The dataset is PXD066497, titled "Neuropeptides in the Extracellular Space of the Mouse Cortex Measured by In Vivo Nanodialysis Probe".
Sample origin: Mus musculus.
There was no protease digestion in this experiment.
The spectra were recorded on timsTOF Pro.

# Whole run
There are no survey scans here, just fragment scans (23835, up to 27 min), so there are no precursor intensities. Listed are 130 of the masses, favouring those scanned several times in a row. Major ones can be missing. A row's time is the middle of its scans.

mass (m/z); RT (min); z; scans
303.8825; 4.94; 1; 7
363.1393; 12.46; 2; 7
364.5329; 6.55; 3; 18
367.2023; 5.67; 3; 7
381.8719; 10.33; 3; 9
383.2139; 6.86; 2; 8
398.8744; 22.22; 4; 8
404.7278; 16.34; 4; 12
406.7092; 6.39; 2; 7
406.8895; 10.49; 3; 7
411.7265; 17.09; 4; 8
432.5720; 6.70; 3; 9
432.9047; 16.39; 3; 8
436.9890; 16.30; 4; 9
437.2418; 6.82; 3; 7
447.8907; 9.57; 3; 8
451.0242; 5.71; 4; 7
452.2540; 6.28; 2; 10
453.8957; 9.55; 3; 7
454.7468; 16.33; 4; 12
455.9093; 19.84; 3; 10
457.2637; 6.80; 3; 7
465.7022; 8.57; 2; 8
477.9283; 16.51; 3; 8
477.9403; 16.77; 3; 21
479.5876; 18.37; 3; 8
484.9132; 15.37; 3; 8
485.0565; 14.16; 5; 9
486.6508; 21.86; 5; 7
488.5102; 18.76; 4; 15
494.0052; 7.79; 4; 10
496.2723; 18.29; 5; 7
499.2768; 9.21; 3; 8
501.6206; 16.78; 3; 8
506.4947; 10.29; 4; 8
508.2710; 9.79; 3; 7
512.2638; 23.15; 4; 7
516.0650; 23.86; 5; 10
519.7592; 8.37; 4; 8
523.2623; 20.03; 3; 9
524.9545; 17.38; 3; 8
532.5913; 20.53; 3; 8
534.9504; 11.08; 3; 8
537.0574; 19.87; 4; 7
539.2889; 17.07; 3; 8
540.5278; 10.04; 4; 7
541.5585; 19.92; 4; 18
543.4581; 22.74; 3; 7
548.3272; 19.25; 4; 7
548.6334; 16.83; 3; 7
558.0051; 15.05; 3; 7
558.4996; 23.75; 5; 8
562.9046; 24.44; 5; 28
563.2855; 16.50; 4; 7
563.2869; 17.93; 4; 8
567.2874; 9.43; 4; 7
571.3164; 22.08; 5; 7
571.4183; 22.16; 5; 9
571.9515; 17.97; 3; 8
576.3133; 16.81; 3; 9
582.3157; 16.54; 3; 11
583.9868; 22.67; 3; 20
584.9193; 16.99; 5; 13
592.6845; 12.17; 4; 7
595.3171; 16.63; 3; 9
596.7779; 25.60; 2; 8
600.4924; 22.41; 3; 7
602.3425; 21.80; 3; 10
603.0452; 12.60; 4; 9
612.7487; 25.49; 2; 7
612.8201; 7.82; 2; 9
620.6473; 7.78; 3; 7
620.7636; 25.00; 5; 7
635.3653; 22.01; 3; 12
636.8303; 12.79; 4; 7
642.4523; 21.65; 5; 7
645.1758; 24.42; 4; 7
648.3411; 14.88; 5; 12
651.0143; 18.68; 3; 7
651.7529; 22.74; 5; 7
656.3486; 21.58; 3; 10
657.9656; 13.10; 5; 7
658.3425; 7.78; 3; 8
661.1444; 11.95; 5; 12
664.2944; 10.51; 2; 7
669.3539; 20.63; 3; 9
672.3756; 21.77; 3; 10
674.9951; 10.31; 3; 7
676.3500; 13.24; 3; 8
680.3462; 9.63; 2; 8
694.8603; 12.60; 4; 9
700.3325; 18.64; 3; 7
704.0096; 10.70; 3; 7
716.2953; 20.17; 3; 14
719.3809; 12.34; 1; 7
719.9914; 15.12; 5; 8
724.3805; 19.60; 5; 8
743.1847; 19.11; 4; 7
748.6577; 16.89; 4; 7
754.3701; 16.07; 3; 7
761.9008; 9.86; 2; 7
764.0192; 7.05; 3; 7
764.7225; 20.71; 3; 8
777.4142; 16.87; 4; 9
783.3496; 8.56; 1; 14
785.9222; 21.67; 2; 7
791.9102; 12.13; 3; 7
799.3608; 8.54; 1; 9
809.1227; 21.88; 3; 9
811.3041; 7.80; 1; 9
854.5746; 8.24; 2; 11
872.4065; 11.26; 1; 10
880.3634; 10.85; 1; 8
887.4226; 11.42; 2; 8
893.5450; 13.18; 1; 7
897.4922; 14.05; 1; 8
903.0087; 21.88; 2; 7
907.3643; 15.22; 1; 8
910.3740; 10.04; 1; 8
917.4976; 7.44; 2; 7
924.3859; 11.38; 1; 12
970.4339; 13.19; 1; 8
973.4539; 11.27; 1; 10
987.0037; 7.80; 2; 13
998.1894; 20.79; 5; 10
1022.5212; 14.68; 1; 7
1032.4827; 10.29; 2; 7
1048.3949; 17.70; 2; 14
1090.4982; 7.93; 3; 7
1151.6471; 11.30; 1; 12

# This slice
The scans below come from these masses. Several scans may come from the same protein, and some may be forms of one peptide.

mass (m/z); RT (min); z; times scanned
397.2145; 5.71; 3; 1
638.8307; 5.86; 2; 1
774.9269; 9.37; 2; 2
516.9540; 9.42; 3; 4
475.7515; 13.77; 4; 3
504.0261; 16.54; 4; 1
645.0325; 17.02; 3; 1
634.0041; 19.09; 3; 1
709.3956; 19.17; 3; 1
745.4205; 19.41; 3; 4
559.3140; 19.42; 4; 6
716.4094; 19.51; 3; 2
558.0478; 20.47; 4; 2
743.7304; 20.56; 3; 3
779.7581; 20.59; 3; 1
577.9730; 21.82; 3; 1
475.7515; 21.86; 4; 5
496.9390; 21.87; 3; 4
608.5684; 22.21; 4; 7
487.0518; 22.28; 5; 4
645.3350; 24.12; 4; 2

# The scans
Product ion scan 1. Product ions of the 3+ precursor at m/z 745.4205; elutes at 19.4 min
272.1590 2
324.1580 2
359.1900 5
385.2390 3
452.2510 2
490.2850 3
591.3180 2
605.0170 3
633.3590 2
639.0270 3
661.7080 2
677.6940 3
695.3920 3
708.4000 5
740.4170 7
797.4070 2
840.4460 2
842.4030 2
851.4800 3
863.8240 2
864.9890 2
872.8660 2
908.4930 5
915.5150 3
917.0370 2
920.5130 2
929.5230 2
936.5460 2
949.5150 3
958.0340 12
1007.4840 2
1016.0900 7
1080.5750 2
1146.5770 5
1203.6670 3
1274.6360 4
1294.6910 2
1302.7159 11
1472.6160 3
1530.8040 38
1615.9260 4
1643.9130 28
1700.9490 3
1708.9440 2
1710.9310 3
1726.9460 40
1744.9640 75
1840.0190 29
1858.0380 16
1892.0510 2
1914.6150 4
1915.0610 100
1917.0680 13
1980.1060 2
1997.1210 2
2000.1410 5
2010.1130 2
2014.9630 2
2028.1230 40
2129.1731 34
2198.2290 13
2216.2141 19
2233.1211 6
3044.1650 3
Best hit: VHSKPAREQLGVLDITIGLTS
Posterior probability: 0.90
Not ruled out: n/a
Peak assignments:
* 1915.06 = b18
* 1744.96 = b16
* 2028.12 = b19
* 1726.95 = b16-H2O
* 1530.80 = b14
* 2129.17 = b20
* 1840.02 = b17-H2O
* 1643.91 = b15
* 1858.04 = b17
* 958.03 = b18²⁺
* 1302.72 = b12
* 2000.14 = a19
* 708.40 = b13²⁺
* 359.19 = y4-H2O
* 1203.67 = b11
* 490.29 = y5
* 949.52 = b18-NH3²⁺
* 385.24 = internal-ITIG
* 920.51 = b17-H2O²⁺
* 2010.11 = b19-H2O
* 1980.11 = y19-H2O
* 929.52 = b17²⁺
* 452.25 = b4
* 272.16 = internal-TIG
* 324.16 = b3

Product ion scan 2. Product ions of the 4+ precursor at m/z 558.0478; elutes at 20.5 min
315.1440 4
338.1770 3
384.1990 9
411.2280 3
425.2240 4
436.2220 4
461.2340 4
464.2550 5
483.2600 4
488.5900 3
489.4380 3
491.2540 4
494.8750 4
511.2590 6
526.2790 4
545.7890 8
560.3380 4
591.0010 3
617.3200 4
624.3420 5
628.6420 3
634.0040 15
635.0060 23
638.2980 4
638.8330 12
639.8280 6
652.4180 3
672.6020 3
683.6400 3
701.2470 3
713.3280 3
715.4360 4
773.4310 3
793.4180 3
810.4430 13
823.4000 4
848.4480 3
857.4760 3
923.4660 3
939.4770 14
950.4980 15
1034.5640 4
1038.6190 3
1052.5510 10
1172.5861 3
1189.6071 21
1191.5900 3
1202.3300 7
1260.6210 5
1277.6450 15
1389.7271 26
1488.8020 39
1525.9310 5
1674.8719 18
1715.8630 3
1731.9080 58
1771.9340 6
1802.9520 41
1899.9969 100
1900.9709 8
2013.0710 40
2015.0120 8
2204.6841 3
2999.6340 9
Best hit: CLLPAGWVLSHLESYKKRE
Posterior probability: 0.99
Not ruled out: n/a
Peak assignments:
* 1900.00 = y16
* 1731.91 = y14
* 1802.95 = y15
* 2013.07 = y17
* 1488.80 = y12
* 1389.73 = y11
* 1189.61 = y9
* 1674.87 = y13
* 634.00 = y16³⁺
* 950.50 = y16²⁺
* 939.48 = y7
* 810.44 = y6
* 638.83 = y10²⁺
* 1052.55 = y8
* 511.26 = internal-PAGWV
* 624.34 = internal-PAGWVL
* 315.14 = internal-AGW
* 1034.56 = y8-H2O
* 461.23 = y7-H2O²⁺
* 560.34 = y4
* 338.18 = internal-LSH
* 1172.59 = y9-NH3
* 793.42 = y6-NH3

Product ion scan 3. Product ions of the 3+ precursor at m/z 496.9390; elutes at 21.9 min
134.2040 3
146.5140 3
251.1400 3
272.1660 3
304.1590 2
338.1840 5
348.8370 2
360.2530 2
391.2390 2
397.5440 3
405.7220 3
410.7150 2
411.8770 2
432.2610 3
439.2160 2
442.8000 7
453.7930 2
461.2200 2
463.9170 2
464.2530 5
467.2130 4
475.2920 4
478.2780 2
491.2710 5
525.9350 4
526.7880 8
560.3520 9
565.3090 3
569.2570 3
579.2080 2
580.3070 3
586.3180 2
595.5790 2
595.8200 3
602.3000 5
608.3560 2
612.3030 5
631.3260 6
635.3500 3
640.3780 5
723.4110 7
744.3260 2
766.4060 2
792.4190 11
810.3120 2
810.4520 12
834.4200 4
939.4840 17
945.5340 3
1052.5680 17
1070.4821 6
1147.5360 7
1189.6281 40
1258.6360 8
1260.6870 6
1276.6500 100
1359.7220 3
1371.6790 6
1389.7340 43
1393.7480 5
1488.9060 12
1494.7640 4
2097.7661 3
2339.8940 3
Relative to scan 2, the neutral mass is about 740.37 Da lighter. The peaks in common include that scan's y4, y6, y7, y8, y9 and y11.
Best hit: VLSHLESYKKRE
Posterior probability: 0.99
Not ruled out: n/a
Peak assignments:
* 1276.65 = y10
* 1389.73 = y11
* 1189.63 = y9
* 1052.57 = y8
* 939.48 = y7
* 810.45 = y6
* 792.42 = y6-H2O
* 560.35 = y4
* 526.79 = y8²⁺
* 1258.64 = y10-H2O
* 723.41 = y5
* 491.27 = precursor-NH3³⁺
* 405.72 = y6²⁺
* 432.26 = y3
* 272.17 = y4-NH3²⁺
* 463.92 = y11³⁺
* 304.16 = y2
* 586.32 = y9-H2O²⁺
* 766.41 = b7

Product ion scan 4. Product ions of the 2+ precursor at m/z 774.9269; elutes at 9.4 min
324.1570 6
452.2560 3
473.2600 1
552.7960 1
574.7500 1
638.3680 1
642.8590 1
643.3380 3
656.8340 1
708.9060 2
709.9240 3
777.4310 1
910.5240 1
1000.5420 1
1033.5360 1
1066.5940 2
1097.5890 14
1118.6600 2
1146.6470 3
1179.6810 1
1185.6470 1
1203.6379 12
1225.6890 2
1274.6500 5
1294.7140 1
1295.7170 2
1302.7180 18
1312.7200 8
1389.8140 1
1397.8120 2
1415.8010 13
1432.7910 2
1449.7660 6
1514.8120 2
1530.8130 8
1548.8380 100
Best hit: VHSKPAREQLGVLD
Posterior probability: 0.99
Not ruled out: n/a
Peak assignments:
* 1548.84 = precursor
* 1302.72 = b12
* 1097.59 = y10
* 1415.80 = b13
* 1203.64 = b11
* 1312.72 = y12
* 1449.77 = y13
* 1146.65 = b10
* 643.34 = b12-NH3²⁺
* 452.26 = b4
* 1225.69 = y11
* 1397.81 = b13-H2O
* 1295.72 = y12-NH3
* 1033.54 = b9
* 1000.54 = y9
* 642.86 = b12-H2O²⁺
* 1294.71 = y12-H2O
* 1185.65 = b11-H2O

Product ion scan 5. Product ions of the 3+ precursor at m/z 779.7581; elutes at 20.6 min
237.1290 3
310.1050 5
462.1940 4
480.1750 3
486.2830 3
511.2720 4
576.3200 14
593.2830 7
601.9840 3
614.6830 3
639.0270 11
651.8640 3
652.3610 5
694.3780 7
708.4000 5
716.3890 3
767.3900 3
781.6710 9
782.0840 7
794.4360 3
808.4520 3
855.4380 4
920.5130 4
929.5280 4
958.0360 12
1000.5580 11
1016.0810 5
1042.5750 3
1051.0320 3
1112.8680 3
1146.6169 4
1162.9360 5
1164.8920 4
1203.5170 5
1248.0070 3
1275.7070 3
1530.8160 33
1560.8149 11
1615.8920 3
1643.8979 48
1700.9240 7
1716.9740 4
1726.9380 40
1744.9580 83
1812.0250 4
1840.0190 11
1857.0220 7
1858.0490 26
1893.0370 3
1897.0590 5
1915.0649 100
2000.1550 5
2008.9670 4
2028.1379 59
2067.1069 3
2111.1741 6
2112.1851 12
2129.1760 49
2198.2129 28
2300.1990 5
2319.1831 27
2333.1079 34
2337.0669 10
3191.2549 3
Relative to scan 1, this peptide measures about 103.01 Da heavier. The peaks in common include that scan's b15, b16, b17, b17²⁺, b18, b18²⁺, b19 and b20. Shifted by that mass: that scan's y5 to 593.28 (y6 here).
Best hit: VHSKPAREQLGVLDITIGLTSC
Posterior probability: 0.90
Not ruled out: n/a
Peak assignments:
* 1915.06 = b18
* 1744.96 = b16
* 2028.14 = b19
* 2129.18 = b20
* 1643.90 = b15
* 1726.94 = b16-H2O
* 1530.82 = b14
* 2198.21 = b21-H2O
* 1858.05 = b17
* 958.04 = b18²⁺
* 2112.19 = b20-NH3
* 1840.02 = b17-H2O
* 593.28 = y6
* 2111.17 = b20-H2O
* 2000.16 = a19
* 1897.06 = b18-H2O
* 310.11 = y3
* 708.40 = b13²⁺
* 920.51 = b17-H2O²⁺
* 462.19 = y5-H2O
* 1716.97 = a16
* 929.53 = b17²⁺
* 1146.62 = b10
* 237.13 = b2
* 1042.58 = y20-NH3²⁺
* 651.86 = b12²⁺

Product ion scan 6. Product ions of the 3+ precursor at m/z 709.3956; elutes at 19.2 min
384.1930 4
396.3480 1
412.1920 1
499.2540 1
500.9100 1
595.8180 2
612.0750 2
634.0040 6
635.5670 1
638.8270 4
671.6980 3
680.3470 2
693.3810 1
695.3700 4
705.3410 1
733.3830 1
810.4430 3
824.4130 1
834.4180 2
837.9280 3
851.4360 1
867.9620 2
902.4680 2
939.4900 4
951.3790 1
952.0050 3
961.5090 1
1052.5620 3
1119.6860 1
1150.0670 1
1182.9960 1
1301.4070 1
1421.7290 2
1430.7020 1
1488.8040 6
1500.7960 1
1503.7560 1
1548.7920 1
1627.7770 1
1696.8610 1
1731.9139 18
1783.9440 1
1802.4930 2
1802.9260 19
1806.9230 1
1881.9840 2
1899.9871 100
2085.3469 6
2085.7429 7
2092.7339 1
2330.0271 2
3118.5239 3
Relative to scan 2, the neutral mass is about 103.00 Da lighter. Shared peaks include scan 2's y7, y8, y10²⁺, y12, y14, y15, y16 and y16³⁺.
Best hit: LLPAGWVLSHLESYKKRE
Posterior probability: 0.99
Not ruled out: n/a
Peak assignments:
* 1899.99 = y16
* 1802.93 = y15
* 1731.91 = y14
* 1488.80 = y12
* 634.00 = y16³⁺
* 638.83 = y10²⁺
* 695.37 = y11²⁺
* 939.49 = y7
* 1052.56 = y8
* 810.44 = y6
* 837.93 = y13²⁺
* 671.70 = y17³⁺
* 1881.98 = y16-H2O
* 412.19 = internal-PAGW
* 1548.79 = b14-H2O
* 693.38 = b13-H2O²⁺

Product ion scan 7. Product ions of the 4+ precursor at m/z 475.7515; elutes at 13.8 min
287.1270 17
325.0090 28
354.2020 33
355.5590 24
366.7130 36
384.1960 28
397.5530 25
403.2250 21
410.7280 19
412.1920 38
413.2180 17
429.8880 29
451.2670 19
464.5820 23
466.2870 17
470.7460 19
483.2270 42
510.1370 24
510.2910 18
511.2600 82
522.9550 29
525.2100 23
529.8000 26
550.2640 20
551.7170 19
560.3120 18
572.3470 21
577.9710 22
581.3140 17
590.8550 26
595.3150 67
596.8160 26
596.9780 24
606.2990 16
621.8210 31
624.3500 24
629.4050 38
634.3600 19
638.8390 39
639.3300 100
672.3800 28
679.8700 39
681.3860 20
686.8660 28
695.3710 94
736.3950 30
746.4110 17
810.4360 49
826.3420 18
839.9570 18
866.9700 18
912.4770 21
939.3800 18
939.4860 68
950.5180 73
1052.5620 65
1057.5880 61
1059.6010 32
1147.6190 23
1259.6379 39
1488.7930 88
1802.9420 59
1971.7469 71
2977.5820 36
Against scan 6, this peptide measures about 226.19 Da lighter. Shared peaks include that scan's y6, y7, y8, y10²⁺, y11²⁺, y12 and y15.
Best hit: PAGWVLSHLESYKKRE
Posterior probability: 0.90
Not ruled out: n/a
Peak assignments:
* 695.37 = y11²⁺
* 1488.79 = y12
* 511.26 = b5
* 939.49 = y7
* 595.32 = y9²⁺
* 1052.56 = y8
* 1802.94 = y15
* 810.44 = y6
* 638.84 = y10²⁺
* 1259.64 = y10-NH3
* 412.19 = b4
* 736.40 = y12-NH3²⁺
* 686.87 = y11-NH3²⁺
* 384.20 = a4
* 624.35 = b6
* 577.97 = y14³⁺
* 287.13 = y2-NH3

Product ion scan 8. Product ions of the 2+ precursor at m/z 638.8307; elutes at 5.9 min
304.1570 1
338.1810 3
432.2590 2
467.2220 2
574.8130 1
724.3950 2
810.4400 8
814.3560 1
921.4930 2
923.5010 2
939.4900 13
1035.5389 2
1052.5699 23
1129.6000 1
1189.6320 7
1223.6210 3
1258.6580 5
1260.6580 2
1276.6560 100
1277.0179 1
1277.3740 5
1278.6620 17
Against scan 3, this peptide measures about 212.15 Da lighter. Recurring here: scan 3's y2, y3, y6, y7, y8 and y9.
Best hit: SHLESYKKRE
Posterior probability: 0.99
Not ruled out: n/a
Peak assignments:
* 1276.66 = precursor
* 1052.57 = y8
* 939.49 = y7
* 810.44 = y6
* 1189.63 = y9
* 338.18 = b3
* 1035.54 = y8-NH3
* 467.22 = b4
* 921.49 = y7-H2O
* 432.26 = y3
* 1129.60 = b9
* 304.16 = y2

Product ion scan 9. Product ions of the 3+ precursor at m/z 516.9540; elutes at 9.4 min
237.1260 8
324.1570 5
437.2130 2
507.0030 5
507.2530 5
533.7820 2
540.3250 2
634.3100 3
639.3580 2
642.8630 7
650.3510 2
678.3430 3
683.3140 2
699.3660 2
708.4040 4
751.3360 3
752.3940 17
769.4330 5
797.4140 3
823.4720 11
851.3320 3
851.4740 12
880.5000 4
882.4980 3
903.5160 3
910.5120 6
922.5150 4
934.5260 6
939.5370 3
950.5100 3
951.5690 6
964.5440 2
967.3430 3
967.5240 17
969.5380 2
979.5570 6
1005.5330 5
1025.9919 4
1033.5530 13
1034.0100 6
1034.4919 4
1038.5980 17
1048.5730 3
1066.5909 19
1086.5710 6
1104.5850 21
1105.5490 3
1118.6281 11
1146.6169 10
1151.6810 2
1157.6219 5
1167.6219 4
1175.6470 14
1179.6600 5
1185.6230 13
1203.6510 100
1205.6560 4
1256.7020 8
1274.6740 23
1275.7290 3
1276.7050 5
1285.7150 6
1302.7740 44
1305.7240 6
Best hit: VHSKPAREQLGVLD
Posterior probability: 0.50
Not ruled out: n/a
Peak assignments:
* 1203.65 = b11
* 1033.55 = b9
* 1146.62 = b10
* 642.86 = b12-H2O²⁺
* 1285.72 = b12-NH3
* 708.40 = b13²⁺

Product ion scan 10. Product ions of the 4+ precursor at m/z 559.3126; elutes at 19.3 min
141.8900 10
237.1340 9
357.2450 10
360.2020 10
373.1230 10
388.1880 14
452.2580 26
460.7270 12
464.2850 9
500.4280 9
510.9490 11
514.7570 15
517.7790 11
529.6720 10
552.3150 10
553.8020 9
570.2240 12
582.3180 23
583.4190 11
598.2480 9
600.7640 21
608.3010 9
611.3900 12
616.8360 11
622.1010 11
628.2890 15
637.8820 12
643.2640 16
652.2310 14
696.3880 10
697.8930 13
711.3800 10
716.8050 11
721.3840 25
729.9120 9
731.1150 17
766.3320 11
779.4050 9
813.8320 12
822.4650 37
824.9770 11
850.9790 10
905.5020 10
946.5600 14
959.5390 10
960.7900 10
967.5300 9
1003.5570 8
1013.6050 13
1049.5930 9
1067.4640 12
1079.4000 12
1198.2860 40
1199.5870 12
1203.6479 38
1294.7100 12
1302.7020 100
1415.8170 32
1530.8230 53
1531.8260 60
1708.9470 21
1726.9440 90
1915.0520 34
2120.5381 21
The same neutral mass as scan 1, in a different charge state and at about the same time. The peaks in common include scan 1's b4, b11, b12, b14 and b18.
Best hit: VHSKPAREQLGVLDITIGLTS
Posterior probability: 0.99
Not ruled out: n/a
Peak assignments:
* 1302.70 = b12
* 1726.94 = b16-H2O
* 1531.83 = b14 isotope
* 1530.82 = b14
* 1203.65 = b11
* 822.47 = b15²⁺
* 1915.05 = b18
* 1415.82 = b13
* 452.26 = b4
* 582.32 = b16³⁺
* 1013.61 = y10-H2O
* 510.95 = b14³⁺
* 905.50 = b8
* 237.13 = b2

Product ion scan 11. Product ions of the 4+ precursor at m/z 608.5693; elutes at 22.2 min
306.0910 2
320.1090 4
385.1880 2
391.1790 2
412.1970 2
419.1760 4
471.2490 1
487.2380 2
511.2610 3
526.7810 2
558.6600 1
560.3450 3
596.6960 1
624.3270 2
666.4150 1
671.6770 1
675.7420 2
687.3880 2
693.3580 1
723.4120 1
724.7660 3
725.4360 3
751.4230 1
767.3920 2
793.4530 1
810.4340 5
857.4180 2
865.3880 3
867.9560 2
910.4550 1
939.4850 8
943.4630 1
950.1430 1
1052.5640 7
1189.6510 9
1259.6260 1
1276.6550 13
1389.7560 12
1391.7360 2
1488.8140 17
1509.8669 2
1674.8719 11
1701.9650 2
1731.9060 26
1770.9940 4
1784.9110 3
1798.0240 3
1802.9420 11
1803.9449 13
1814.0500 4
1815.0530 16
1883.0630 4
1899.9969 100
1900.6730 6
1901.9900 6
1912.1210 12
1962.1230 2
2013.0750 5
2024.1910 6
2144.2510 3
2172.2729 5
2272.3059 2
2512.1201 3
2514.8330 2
Compared with scan 2, this peptide measures about 202.09 Da heavier. Shared peaks include that scan's y8, y11, y12, y13, y14, y15, y16 and y17.
Best hit: VCCLLPAGWVLSHLESYKKRE
Posterior probability: 0.99
Not ruled out: n/a
Peak assignments:
* 1900.00 = y16
* 1731.91 = y14
* 1488.81 = y12
* 1276.66 = y10
* 1803.94 = y15 isotope
* 1389.76 = y11
* 1674.87 = y13
* 1802.94 = y15
* 939.49 = y7
* 1052.56 = y8
* 810.43 = y6
* 2013.08 = y17
* 320.11 = internal-CCL
* 419.18 = b4
* 560.35 = y4
* 511.26 = internal-PAGWV
* 1784.91 = y15-H2O
* 526.78 = y8²⁺
* 391.18 = a4
* 412.20 = internal-PAGW
* 306.09 = b3
* 723.41 = y5
* 943.46 = b9
* 1259.63 = y10-NH3

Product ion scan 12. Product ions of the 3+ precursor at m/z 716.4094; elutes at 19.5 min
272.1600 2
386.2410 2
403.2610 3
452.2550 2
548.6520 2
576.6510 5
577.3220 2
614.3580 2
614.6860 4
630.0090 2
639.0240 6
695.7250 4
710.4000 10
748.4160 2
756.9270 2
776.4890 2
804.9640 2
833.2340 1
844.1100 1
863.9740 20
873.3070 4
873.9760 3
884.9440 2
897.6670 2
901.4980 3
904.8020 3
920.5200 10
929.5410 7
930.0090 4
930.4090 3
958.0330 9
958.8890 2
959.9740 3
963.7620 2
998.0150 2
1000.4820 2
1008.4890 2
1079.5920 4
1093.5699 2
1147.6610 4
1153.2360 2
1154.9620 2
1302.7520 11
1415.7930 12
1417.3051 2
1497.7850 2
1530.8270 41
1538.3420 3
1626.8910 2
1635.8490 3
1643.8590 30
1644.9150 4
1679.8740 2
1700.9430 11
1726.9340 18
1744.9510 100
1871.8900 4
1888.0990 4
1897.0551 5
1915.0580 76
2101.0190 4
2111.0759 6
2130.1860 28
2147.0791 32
Relative to scan 10, this peptide measures about 87.01 Da lighter. Shared peaks include scan 10's b4, b13, b14 and b18.
Best hit: VHSKPAREQLGVLDITIGLT
Posterior probability: 0.90
Not ruled out: n/a
Peak assignments:
* 1744.95 = b16
* 1915.06 = b18
* 1530.83 = b14
* 863.97 = b16-H2O²⁺
* 1726.93 = b16-H2O
* 1415.79 = b13
* 920.52 = b17-H2O²⁺
* 710.40 = precursor-H2O³⁺
* 958.03 = b18²⁺
* 929.54 = b17²⁺
* 1897.06 = b18-H2O
* 403.26 = y4
* 1626.89 = b15-NH3
* 452.26 = b4
* 272.16 = y3-H2O
* 756.93 = b14-H2O²⁺

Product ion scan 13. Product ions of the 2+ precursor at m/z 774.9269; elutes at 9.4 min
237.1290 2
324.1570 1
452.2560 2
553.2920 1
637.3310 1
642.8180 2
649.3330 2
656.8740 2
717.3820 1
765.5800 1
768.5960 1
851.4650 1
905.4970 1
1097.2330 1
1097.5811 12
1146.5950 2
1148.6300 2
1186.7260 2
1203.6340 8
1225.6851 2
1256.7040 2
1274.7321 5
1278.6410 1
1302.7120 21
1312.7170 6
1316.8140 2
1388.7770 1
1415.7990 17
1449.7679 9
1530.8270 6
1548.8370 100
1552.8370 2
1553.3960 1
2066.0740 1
The same precursor as scan 4 and at about the same time. Recurring here: that scan's b4, b11, b12, b13, y10, y11, y12 and y13.
Best hit: VHSKPAREQLGVLD
Posterior probability: 0.99
Not ruled out: n/a
Peak assignments:
* 1548.84 = precursor
* 1302.71 = b12
* 1415.80 = b13
* 1097.58 = y10
* 1449.77 = y13
* 1203.63 = b11
* 1312.72 = y12
* 452.26 = b4
* 1225.69 = y11
* 656.87 = y12²⁺
* 237.13 = b2
* 905.50 = b8

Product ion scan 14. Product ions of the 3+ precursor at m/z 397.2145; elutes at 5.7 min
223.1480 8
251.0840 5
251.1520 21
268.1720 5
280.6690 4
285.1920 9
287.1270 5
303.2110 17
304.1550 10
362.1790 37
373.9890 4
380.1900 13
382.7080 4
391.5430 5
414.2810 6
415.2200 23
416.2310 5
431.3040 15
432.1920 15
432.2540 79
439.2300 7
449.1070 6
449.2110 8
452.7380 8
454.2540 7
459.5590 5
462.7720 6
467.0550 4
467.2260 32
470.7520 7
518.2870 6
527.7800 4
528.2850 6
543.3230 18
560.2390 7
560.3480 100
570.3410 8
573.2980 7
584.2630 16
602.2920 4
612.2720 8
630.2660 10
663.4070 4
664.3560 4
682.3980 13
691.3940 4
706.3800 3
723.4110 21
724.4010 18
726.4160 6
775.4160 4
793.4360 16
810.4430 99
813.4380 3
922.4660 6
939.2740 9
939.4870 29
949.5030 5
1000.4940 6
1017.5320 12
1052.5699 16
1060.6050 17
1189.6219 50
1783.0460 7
Against scan 8, this peptide measures about 87.03 Da lighter. Shared peaks include scan 8's y3, y6, y7 and y8. Moved by the same mass: that scan's b3 to 251.15 (b2 here), b4 to 380.19 (b3 here).
Best hit: HLESYKKRE
Posterior probability: 0.99
Not ruled out: n/a
Peak assignments:
* 560.35 = y4
* 810.44 = y6
* 432.25 = y3
* 1189.62 = precursor
* 362.18 = b3-H2O
* 467.23 = b4
* 939.49 = y7
* 251.15 = b2
* 723.41 = y5
* 543.32 = y4-NH3
* 1052.57 = y8
* 380.19 = b3
* 612.27 = b5-H2O
* 449.21 = b4-H2O
* 439.23 = a4
* 922.47 = y7-NH3
* 391.54 = precursor-NH3³⁺
* 706.38 = y5-NH3

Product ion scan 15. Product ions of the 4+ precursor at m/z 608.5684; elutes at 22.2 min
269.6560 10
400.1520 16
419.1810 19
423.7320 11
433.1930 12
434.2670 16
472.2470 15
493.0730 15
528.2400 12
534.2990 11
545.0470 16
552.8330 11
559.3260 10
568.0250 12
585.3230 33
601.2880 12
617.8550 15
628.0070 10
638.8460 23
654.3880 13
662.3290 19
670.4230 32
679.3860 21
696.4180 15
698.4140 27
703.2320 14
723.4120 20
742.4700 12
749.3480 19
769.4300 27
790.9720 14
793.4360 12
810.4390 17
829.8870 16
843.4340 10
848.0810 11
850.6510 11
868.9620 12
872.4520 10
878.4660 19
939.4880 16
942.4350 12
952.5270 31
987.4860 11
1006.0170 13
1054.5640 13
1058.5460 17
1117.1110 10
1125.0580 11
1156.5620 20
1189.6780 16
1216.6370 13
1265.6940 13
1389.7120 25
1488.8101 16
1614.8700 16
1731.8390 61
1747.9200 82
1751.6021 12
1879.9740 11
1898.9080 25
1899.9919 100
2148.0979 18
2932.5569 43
The same precursor as scan 11 and at about the same time. The peaks in common include that scan's b4, y5, y6, y7, y12 and y16.
Best hit: VCCLLPAGWVLSHLESYKKRE
Posterior probability: 0.90
Not ruled out: n/a
Peak assignments:
* 1899.99 = y16
* 638.85 = y10²⁺
* 723.41 = y5
* 419.18 = b4
* 810.44 = y6
* 939.49 = y7
* 1488.81 = y12
* 793.44 = y6-NH3

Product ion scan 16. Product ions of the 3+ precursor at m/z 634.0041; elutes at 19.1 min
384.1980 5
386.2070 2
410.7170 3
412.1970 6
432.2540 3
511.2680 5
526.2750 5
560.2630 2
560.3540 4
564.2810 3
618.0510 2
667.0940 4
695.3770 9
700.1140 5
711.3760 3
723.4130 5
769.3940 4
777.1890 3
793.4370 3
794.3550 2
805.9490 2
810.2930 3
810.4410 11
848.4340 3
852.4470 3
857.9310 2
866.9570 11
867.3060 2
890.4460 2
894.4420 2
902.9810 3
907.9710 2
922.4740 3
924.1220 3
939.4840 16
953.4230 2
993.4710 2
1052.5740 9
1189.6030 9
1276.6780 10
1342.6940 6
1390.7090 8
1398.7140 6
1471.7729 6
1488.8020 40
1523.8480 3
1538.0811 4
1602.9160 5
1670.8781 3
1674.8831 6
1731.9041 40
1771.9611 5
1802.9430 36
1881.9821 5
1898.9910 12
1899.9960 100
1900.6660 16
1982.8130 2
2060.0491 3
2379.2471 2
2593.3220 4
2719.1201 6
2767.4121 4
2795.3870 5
The same neutral mass as scan 7, at another charge, but 5 min later. The peaks in common include scan 7's b4, b5, y6, y7, y8, y11²⁺, y12 and y15.
Best hit: PAGWVLSHLESYKKRE
Posterior probability: 0.99
Not ruled out: n/a
Peak assignments:
* 1900.00 = precursor
* 1731.90 = y14
* 1488.80 = y12
* 1802.94 = y15
* 939.48 = y7
* 810.44 = y6
* 1276.68 = y10
* 695.38 = y11²⁺
* 1189.60 = y9
* 1052.57 = y8
* 1674.88 = y13
* 1471.77 = y12-NH3
* 412.20 = b4
* 511.27 = b5
* 723.41 = y5
* 384.20 = a4
* 560.35 = y4
* 922.47 = y7-NH3
* 711.38 = b7
* 848.43 = b8
* 432.25 = y3
* 857.93 = y14-NH3²⁺

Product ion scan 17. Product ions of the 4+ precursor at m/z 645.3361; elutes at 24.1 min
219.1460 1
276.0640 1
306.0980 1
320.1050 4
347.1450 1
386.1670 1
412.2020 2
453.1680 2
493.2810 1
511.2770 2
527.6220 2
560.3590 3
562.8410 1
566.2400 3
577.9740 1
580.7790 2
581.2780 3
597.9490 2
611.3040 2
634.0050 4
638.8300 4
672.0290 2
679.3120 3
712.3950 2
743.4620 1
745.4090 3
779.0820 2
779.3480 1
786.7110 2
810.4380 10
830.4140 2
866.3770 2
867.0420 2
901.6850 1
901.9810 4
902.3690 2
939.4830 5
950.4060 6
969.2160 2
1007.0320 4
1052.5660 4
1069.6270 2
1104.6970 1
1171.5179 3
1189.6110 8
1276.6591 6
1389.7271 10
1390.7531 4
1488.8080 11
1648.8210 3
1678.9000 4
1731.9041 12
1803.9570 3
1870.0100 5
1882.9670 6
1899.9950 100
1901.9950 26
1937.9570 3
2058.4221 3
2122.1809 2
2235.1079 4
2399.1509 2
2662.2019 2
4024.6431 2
Relative to scan 11, the neutral mass is about 147.07 Da heavier. Shared peaks include that scan's y6, y7, y8, y10, y11, y12, y14 and y16. Shifted by that mass: that scan's b3 to 453.17 (b4 here), b4 to 566.24 (b5 here).
Best hit: FVCCLLPAGWVLSHLESYKKRE
Posterior probability: 0.99
Not ruled out: n/a
Peak assignments:
* 1900.00 = y16
* 1731.90 = y14
* 1488.81 = y12
* 1389.73 = y11
* 810.44 = y6
* 1189.61 = y9
* 1276.66 = y10
* 1882.97 = y16-NH3
* 939.48 = y7
* 638.83 = y10²⁺
* 901.98 = y15²⁺
* 1052.57 = y8
* 1007.03 = y17²⁺
* 634.01 = y16³⁺
* 320.11 = internal-CCL
* 560.36 = y4
* 566.24 = b5
* 453.17 = b4
* 577.97 = y14³⁺
* 219.15 = a2

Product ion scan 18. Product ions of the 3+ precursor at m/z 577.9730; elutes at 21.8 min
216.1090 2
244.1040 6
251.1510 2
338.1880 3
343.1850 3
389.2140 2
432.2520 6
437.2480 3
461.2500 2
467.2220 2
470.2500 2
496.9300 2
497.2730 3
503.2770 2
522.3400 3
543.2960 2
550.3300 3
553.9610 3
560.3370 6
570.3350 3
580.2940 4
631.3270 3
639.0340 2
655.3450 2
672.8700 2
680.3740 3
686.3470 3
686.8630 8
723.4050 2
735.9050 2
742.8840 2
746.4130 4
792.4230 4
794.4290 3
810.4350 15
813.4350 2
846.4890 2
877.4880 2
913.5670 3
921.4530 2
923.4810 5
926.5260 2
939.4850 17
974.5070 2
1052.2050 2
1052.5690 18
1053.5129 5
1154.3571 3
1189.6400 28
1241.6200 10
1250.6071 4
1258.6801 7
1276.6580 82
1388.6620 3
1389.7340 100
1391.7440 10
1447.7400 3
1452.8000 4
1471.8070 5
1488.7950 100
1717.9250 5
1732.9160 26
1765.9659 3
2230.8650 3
Compared with scan 7, the neutral mass is about 168.08 Da lighter. The peaks in common include that scan's y6, y7, y8 and y12.
Best hit: GWVLSHLESYKKRE
Posterior probability: 0.99
Not ruled out: n/a
Peak assignments:
* 1389.73 = y11
* 1488.80 = y12
* 1276.66 = y10
* 1189.64 = y9
* 1052.57 = y8
* 939.49 = y7
* 810.44 = y6
* 686.86 = y11-NH3²⁺
* 244.10 = b2
* 432.25 = y3
* 560.34 = y4
* 1471.81 = y12-NH3
* 792.42 = y6-H2O
* 437.25 = internal-VLSH
* 470.25 = y7²⁺
* 543.30 = b5
* 216.11 = a2
* 467.22 = internal-SHLE
* 735.91 = y12-H2O²⁺
* 461.25 = y7-H2O²⁺
* 723.41 = y5

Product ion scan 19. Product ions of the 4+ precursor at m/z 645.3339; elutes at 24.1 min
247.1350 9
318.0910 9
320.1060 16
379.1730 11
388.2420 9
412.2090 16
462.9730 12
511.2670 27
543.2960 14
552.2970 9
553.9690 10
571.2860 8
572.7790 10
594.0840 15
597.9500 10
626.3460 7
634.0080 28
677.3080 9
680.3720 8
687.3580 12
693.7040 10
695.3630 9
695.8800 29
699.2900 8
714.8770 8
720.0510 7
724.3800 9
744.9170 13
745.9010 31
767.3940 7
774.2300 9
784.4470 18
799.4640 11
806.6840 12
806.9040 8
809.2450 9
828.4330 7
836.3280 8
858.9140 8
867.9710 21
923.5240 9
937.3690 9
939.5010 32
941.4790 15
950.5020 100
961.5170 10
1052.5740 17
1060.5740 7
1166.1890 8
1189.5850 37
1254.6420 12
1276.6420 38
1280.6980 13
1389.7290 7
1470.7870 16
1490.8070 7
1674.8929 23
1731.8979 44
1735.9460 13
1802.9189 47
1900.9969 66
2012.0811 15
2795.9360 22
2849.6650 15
The same precursor as scan 17 and at about the same time. Shared peaks include that scan's y7, y8, y10, y14 and y16³⁺.
Best hit: FVCCLLPAGWVLSHLESYKKRE
Posterior probability: 0.90
Not ruled out: n/a
Peak assignments:
* 950.50 = y16²⁺
* 1802.92 = y15
* 1731.90 = y14
* 1276.64 = y10
* 1189.59 = b11
* 939.50 = y7
* 634.01 = y16³⁺
* 511.27 = internal-PAGWV
* 1674.89 = y13
* 1052.57 = y8
* 1470.79 = y12-H2O
* 744.92 = y12²⁺
* 1389.73 = b13

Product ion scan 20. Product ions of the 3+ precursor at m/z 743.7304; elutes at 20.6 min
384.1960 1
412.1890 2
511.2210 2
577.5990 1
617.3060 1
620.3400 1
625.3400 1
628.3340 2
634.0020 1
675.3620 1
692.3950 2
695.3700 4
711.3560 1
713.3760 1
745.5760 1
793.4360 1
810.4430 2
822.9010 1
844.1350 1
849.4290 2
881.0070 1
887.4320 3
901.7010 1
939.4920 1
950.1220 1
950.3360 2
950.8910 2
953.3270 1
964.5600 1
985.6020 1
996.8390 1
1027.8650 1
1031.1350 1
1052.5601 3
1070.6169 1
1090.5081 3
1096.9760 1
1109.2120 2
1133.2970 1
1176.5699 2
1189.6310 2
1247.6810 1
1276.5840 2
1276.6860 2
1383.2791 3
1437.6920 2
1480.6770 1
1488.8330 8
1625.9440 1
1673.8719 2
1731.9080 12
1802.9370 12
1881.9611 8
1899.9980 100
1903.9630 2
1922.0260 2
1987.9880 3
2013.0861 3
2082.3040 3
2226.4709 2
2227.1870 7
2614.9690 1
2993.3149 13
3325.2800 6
The same neutral mass as scan 2, at another charge and at about the same time. Shared peaks include scan 2's y8, y9, y12, y14, y15, y16, y16³⁺ and y17.
Best hit: CLLPAGWVLSHLESYKKRE
Posterior probability: 0.99
Not ruled out: n/a
Peak assignments:
* 1900.00 = y16
* 1802.94 = y15
* 1731.91 = y14
* 1881.96 = y16-H2O
* 1488.83 = y12
* 695.37 = y11²⁺
* 2013.09 = y17
* 1052.56 = y8
* 1276.69 = y10
* 810.44 = y6
* 1189.63 = y9
* 939.49 = y7
* 634.00 = y16³⁺
* 793.44 = y6-NH3

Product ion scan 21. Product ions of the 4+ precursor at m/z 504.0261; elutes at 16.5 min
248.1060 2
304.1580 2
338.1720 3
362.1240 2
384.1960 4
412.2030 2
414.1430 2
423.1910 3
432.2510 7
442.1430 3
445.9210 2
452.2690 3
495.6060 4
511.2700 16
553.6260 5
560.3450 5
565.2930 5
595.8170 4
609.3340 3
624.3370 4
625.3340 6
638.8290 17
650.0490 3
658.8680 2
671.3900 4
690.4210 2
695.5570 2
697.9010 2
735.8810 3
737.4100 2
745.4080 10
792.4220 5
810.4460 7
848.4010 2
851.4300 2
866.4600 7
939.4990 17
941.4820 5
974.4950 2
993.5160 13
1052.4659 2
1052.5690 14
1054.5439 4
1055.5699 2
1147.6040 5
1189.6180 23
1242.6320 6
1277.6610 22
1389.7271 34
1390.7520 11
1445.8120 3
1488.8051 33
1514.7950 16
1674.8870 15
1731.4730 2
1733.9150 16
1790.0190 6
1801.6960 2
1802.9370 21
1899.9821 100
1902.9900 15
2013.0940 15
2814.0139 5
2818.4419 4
Relative to scan 16, the neutral mass is about 113.08 Da heavier. The peaks in common include scan 16's y3, y4, y6, y8, y9, y12, y13 and y15.
Best hit: LPAGWVLSHLESYKKRE
Posterior probability: 0.99
Not ruled out: n/a
Peak assignments:
* 1899.98 = y16
* 1389.73 = y11
* 1488.81 = y12
* 1189.62 = y9
* 1802.94 = y15
* 638.83 = y10²⁺
* 1674.89 = y13
* 1052.57 = y8
* 810.45 = y6
* 432.25 = y3
* 866.46 = y14²⁺
* 560.35 = y4
* 941.48 = y16-H2O²⁺
* 792.42 = y6-H2O
* 624.34 = b6
* 304.16 = y2

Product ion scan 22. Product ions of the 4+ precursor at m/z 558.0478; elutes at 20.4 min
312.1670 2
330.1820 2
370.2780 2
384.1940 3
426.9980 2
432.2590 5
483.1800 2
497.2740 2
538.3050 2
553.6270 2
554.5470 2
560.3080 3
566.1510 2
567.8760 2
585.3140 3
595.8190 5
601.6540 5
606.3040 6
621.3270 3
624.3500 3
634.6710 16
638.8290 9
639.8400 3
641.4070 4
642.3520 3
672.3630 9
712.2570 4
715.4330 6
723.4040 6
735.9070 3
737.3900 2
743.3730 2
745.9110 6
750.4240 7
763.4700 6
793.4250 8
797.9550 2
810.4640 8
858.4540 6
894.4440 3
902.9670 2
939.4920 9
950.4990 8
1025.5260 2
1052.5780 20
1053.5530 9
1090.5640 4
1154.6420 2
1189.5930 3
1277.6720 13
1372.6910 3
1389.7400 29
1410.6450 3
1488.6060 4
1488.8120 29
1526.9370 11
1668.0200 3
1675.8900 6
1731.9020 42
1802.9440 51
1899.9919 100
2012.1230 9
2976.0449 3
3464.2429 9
The same precursor as scan 2 and at about the same time. Recurring here: scan 2's y7, y10²⁺, y11, y12, y14, y15, y16 and y16²⁺.
Best hit: CLLPAGWVLSHLESYKKRE
Posterior probability: 0.99
Not ruled out: n/a
Peak assignments:
* 1899.99 = y16
* 1802.94 = y15
* 1731.90 = y14
* 1488.81 = y12
* 1389.74 = y11
* 1052.58 = y8
* 939.49 = y7
* 638.83 = y10²⁺
* 950.50 = y16²⁺
* 793.43 = y6-NH3
* 723.40 = y5
* 601.65 = y15³⁺
* 432.26 = y3
* 624.35 = internal-PAGWVL
* 1372.69 = y11-NH3
* 735.91 = y12-H2O²⁺
* 312.17 = b3-H2O
* 330.18 = b3

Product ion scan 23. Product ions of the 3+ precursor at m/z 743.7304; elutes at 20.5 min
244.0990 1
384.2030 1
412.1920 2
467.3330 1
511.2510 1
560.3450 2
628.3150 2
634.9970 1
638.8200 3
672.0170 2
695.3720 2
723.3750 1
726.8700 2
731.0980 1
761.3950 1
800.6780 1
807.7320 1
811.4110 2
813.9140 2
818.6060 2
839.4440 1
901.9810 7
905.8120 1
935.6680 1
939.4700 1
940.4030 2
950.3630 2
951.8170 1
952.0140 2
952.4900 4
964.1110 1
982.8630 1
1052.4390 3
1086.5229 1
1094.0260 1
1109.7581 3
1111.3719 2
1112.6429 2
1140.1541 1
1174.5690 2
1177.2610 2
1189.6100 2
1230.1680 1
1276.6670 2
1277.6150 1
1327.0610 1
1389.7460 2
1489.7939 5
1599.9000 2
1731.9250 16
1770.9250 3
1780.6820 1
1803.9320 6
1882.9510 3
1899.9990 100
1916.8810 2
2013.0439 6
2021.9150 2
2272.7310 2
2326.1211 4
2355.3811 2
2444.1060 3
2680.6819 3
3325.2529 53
The same precursor as scan 20 and at about the same time. Shared peaks include scan 20's y9, y10, y11²⁺, y14 and y16.
Best hit: CLLPAGWVLSHLESYKKRE
Posterior probability: 0.90
Not ruled out: n/a
Peak assignments:
* 1900.00 = y16
* 1731.93 = y14
* 901.98 = y15²⁺
* 1882.95 = y16-NH3
* 1189.61 = y9
* 1389.75 = y11
* 1276.67 = y10
* 695.37 = y11²⁺
* 560.35 = y4
* 723.38 = b7-H2O

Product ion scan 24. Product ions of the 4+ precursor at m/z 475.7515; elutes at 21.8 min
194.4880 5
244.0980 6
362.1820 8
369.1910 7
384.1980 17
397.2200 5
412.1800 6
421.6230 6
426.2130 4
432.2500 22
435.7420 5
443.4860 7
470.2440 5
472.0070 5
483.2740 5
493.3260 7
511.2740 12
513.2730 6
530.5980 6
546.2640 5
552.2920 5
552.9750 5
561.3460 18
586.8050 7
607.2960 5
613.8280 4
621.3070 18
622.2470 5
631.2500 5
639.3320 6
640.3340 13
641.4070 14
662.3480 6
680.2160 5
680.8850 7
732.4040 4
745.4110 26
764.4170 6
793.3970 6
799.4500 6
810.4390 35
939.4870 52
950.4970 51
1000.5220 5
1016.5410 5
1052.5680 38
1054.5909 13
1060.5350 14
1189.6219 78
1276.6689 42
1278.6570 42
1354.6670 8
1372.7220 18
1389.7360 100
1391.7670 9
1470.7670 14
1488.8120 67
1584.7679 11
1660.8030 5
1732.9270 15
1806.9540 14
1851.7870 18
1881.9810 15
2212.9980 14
Same precursor as scan 7, but 8 min later. The peaks in common include that scan's y6, y7, y8 and y12.
Best hit: PAGWVLSHLESYKKRE
Posterior probability: 0.90
Not ruled out: n/a
Peak assignments:
* 1389.74 = y11
* 1189.62 = y9
* 1488.81 = y12
* 939.49 = y7
* 950.50 = precursor²⁺
* 1276.67 = y10
* 1052.57 = y8
* 810.44 = y6
* 432.25 = y3
* 1372.72 = y11-NH3
* 511.27 = b5
* 586.81 = y9-NH3²⁺
* 397.22 = y9³⁺
* 470.24 = y7²⁺

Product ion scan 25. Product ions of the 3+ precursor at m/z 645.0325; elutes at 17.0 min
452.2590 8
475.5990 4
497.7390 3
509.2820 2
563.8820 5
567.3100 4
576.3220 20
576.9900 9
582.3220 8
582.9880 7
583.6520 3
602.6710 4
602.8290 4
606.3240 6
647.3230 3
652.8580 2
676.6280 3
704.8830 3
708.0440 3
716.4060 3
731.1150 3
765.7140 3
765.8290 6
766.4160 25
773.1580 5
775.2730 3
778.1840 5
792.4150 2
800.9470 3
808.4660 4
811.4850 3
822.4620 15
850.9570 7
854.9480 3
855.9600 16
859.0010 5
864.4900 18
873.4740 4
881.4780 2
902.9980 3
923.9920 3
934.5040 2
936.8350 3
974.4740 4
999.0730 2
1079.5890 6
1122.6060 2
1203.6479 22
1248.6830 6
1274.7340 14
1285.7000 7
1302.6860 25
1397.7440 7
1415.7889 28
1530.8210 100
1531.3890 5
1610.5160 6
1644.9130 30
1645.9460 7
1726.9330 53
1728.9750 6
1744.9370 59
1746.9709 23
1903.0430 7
Relative to scan 12, the neutral mass is about 214.13 Da lighter. Shared peaks include scan 12's b4, b13, b14 and b16. Shifted by that mass, divided by the ion's charge: scan 12's b17²⁺ to 822.46 (b15²⁺ here).
Best hit: VHSKPAREQLGVLDITIG
Posterior probability: 0.75
Not ruled out: n/a
Peak assignments:
* 1530.82 = b14
* 1744.94 = b16
* 1726.93 = b16-H2O
* 1415.79 = b13
* 1203.65 = b11
* 864.49 = b16-NH3²⁺
* 822.46 = b15²⁺
* 452.26 = b4
* 1285.70 = b12-NH3

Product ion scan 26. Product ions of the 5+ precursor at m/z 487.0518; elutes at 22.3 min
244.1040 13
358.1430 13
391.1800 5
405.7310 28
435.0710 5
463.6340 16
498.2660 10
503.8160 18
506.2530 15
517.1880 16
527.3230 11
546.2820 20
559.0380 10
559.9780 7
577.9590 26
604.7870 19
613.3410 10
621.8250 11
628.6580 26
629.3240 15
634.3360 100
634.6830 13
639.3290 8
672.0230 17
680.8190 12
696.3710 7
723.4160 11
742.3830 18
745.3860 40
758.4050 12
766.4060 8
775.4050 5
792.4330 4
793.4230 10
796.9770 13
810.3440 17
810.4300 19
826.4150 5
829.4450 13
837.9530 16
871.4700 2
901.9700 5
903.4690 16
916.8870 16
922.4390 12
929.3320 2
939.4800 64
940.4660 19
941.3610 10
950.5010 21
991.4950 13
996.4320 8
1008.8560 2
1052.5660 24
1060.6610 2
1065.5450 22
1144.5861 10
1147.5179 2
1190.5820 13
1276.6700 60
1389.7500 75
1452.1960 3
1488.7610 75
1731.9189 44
The same neutral mass as scan 11, in a different charge state and at about the same time. Recurring here: that scan's y5, y7, y8, y10, y11 and y14.
Best hit: VCCLLPAGWVLSHLESYKKRE
Posterior probability: 0.90
Not ruled out: n/a
Peak assignments:
* 1389.75 = y11
* 939.48 = y7
* 1276.67 = y10
* 1731.92 = y14
* 405.73 = y6²⁺
* 1052.57 = y8
* 950.50 = y16²⁺
* 837.95 = y13²⁺
* 629.32 = b6
* 991.50 = b18-H2O²⁺
* 829.45 = y13-NH3²⁺
* 723.42 = y5
* 793.42 = y6-NH3
* 901.97 = y15²⁺
* 792.43 = y6-H2O

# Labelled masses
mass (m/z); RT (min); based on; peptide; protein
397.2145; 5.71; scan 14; HLESYKKRE; Cox8a
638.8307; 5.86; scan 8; SHLESYKKRE; Cox8a
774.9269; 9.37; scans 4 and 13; VHSKPAREQLGVLD; Cox8a
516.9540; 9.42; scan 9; VHSKPAREQLGVLD (uncertain); Cox8a, if the peptide is right
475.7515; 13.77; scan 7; PAGWVLSHLESYKKRE; Cox8a
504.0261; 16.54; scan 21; LPAGWVLSHLESYKKRE; Cox8a
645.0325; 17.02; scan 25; VHSKPAREQLGVLDITIG (uncertain); Cox8a, if the peptide is right
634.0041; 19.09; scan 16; PAGWVLSHLESYKKRE; Cox8a
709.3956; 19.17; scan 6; LLPAGWVLSHLESYKKRE; Cox8a
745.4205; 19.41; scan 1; VHSKPAREQLGVLDITIGLTS; Cox8a
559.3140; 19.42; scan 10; VHSKPAREQLGVLDITIGLTS; Cox8a
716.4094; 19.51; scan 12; VHSKPAREQLGVLDITIGLT; Cox8a
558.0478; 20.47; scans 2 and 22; CLLPAGWVLSHLESYKKRE; Cox8a
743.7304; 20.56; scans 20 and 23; CLLPAGWVLSHLESYKKRE; Cox8a
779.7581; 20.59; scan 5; VHSKPAREQLGVLDITIGLTSC; Cox8a
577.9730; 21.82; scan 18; GWVLSHLESYKKRE; Cox8a
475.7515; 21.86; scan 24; PAGWVLSHLESYKKRE; Cox8a
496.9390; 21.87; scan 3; VLSHLESYKKRE; Cox8a
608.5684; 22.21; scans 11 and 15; VCCLLPAGWVLSHLESYKKRE; Cox8a
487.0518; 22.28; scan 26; VCCLLPAGWVLSHLESYKKRE; Cox8a
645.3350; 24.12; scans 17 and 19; FVCCLLPAGWVLSHLESYKKRE; Cox8a

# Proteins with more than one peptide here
- Scans 1, 2, 3, 4, 5, 6, 7, 8, 10, 11, 12, 13, 14, 15, 16, 17, 18, 19, 20, 21, 22, 23, 24 and 26: 14 peptides of Cytochrome c oxidase subunit 8A, mitochondrial (Cox8a, Q64445). These scans cover residues 26-69 of its 69 residues. Scans 9 and 25 may belong here too.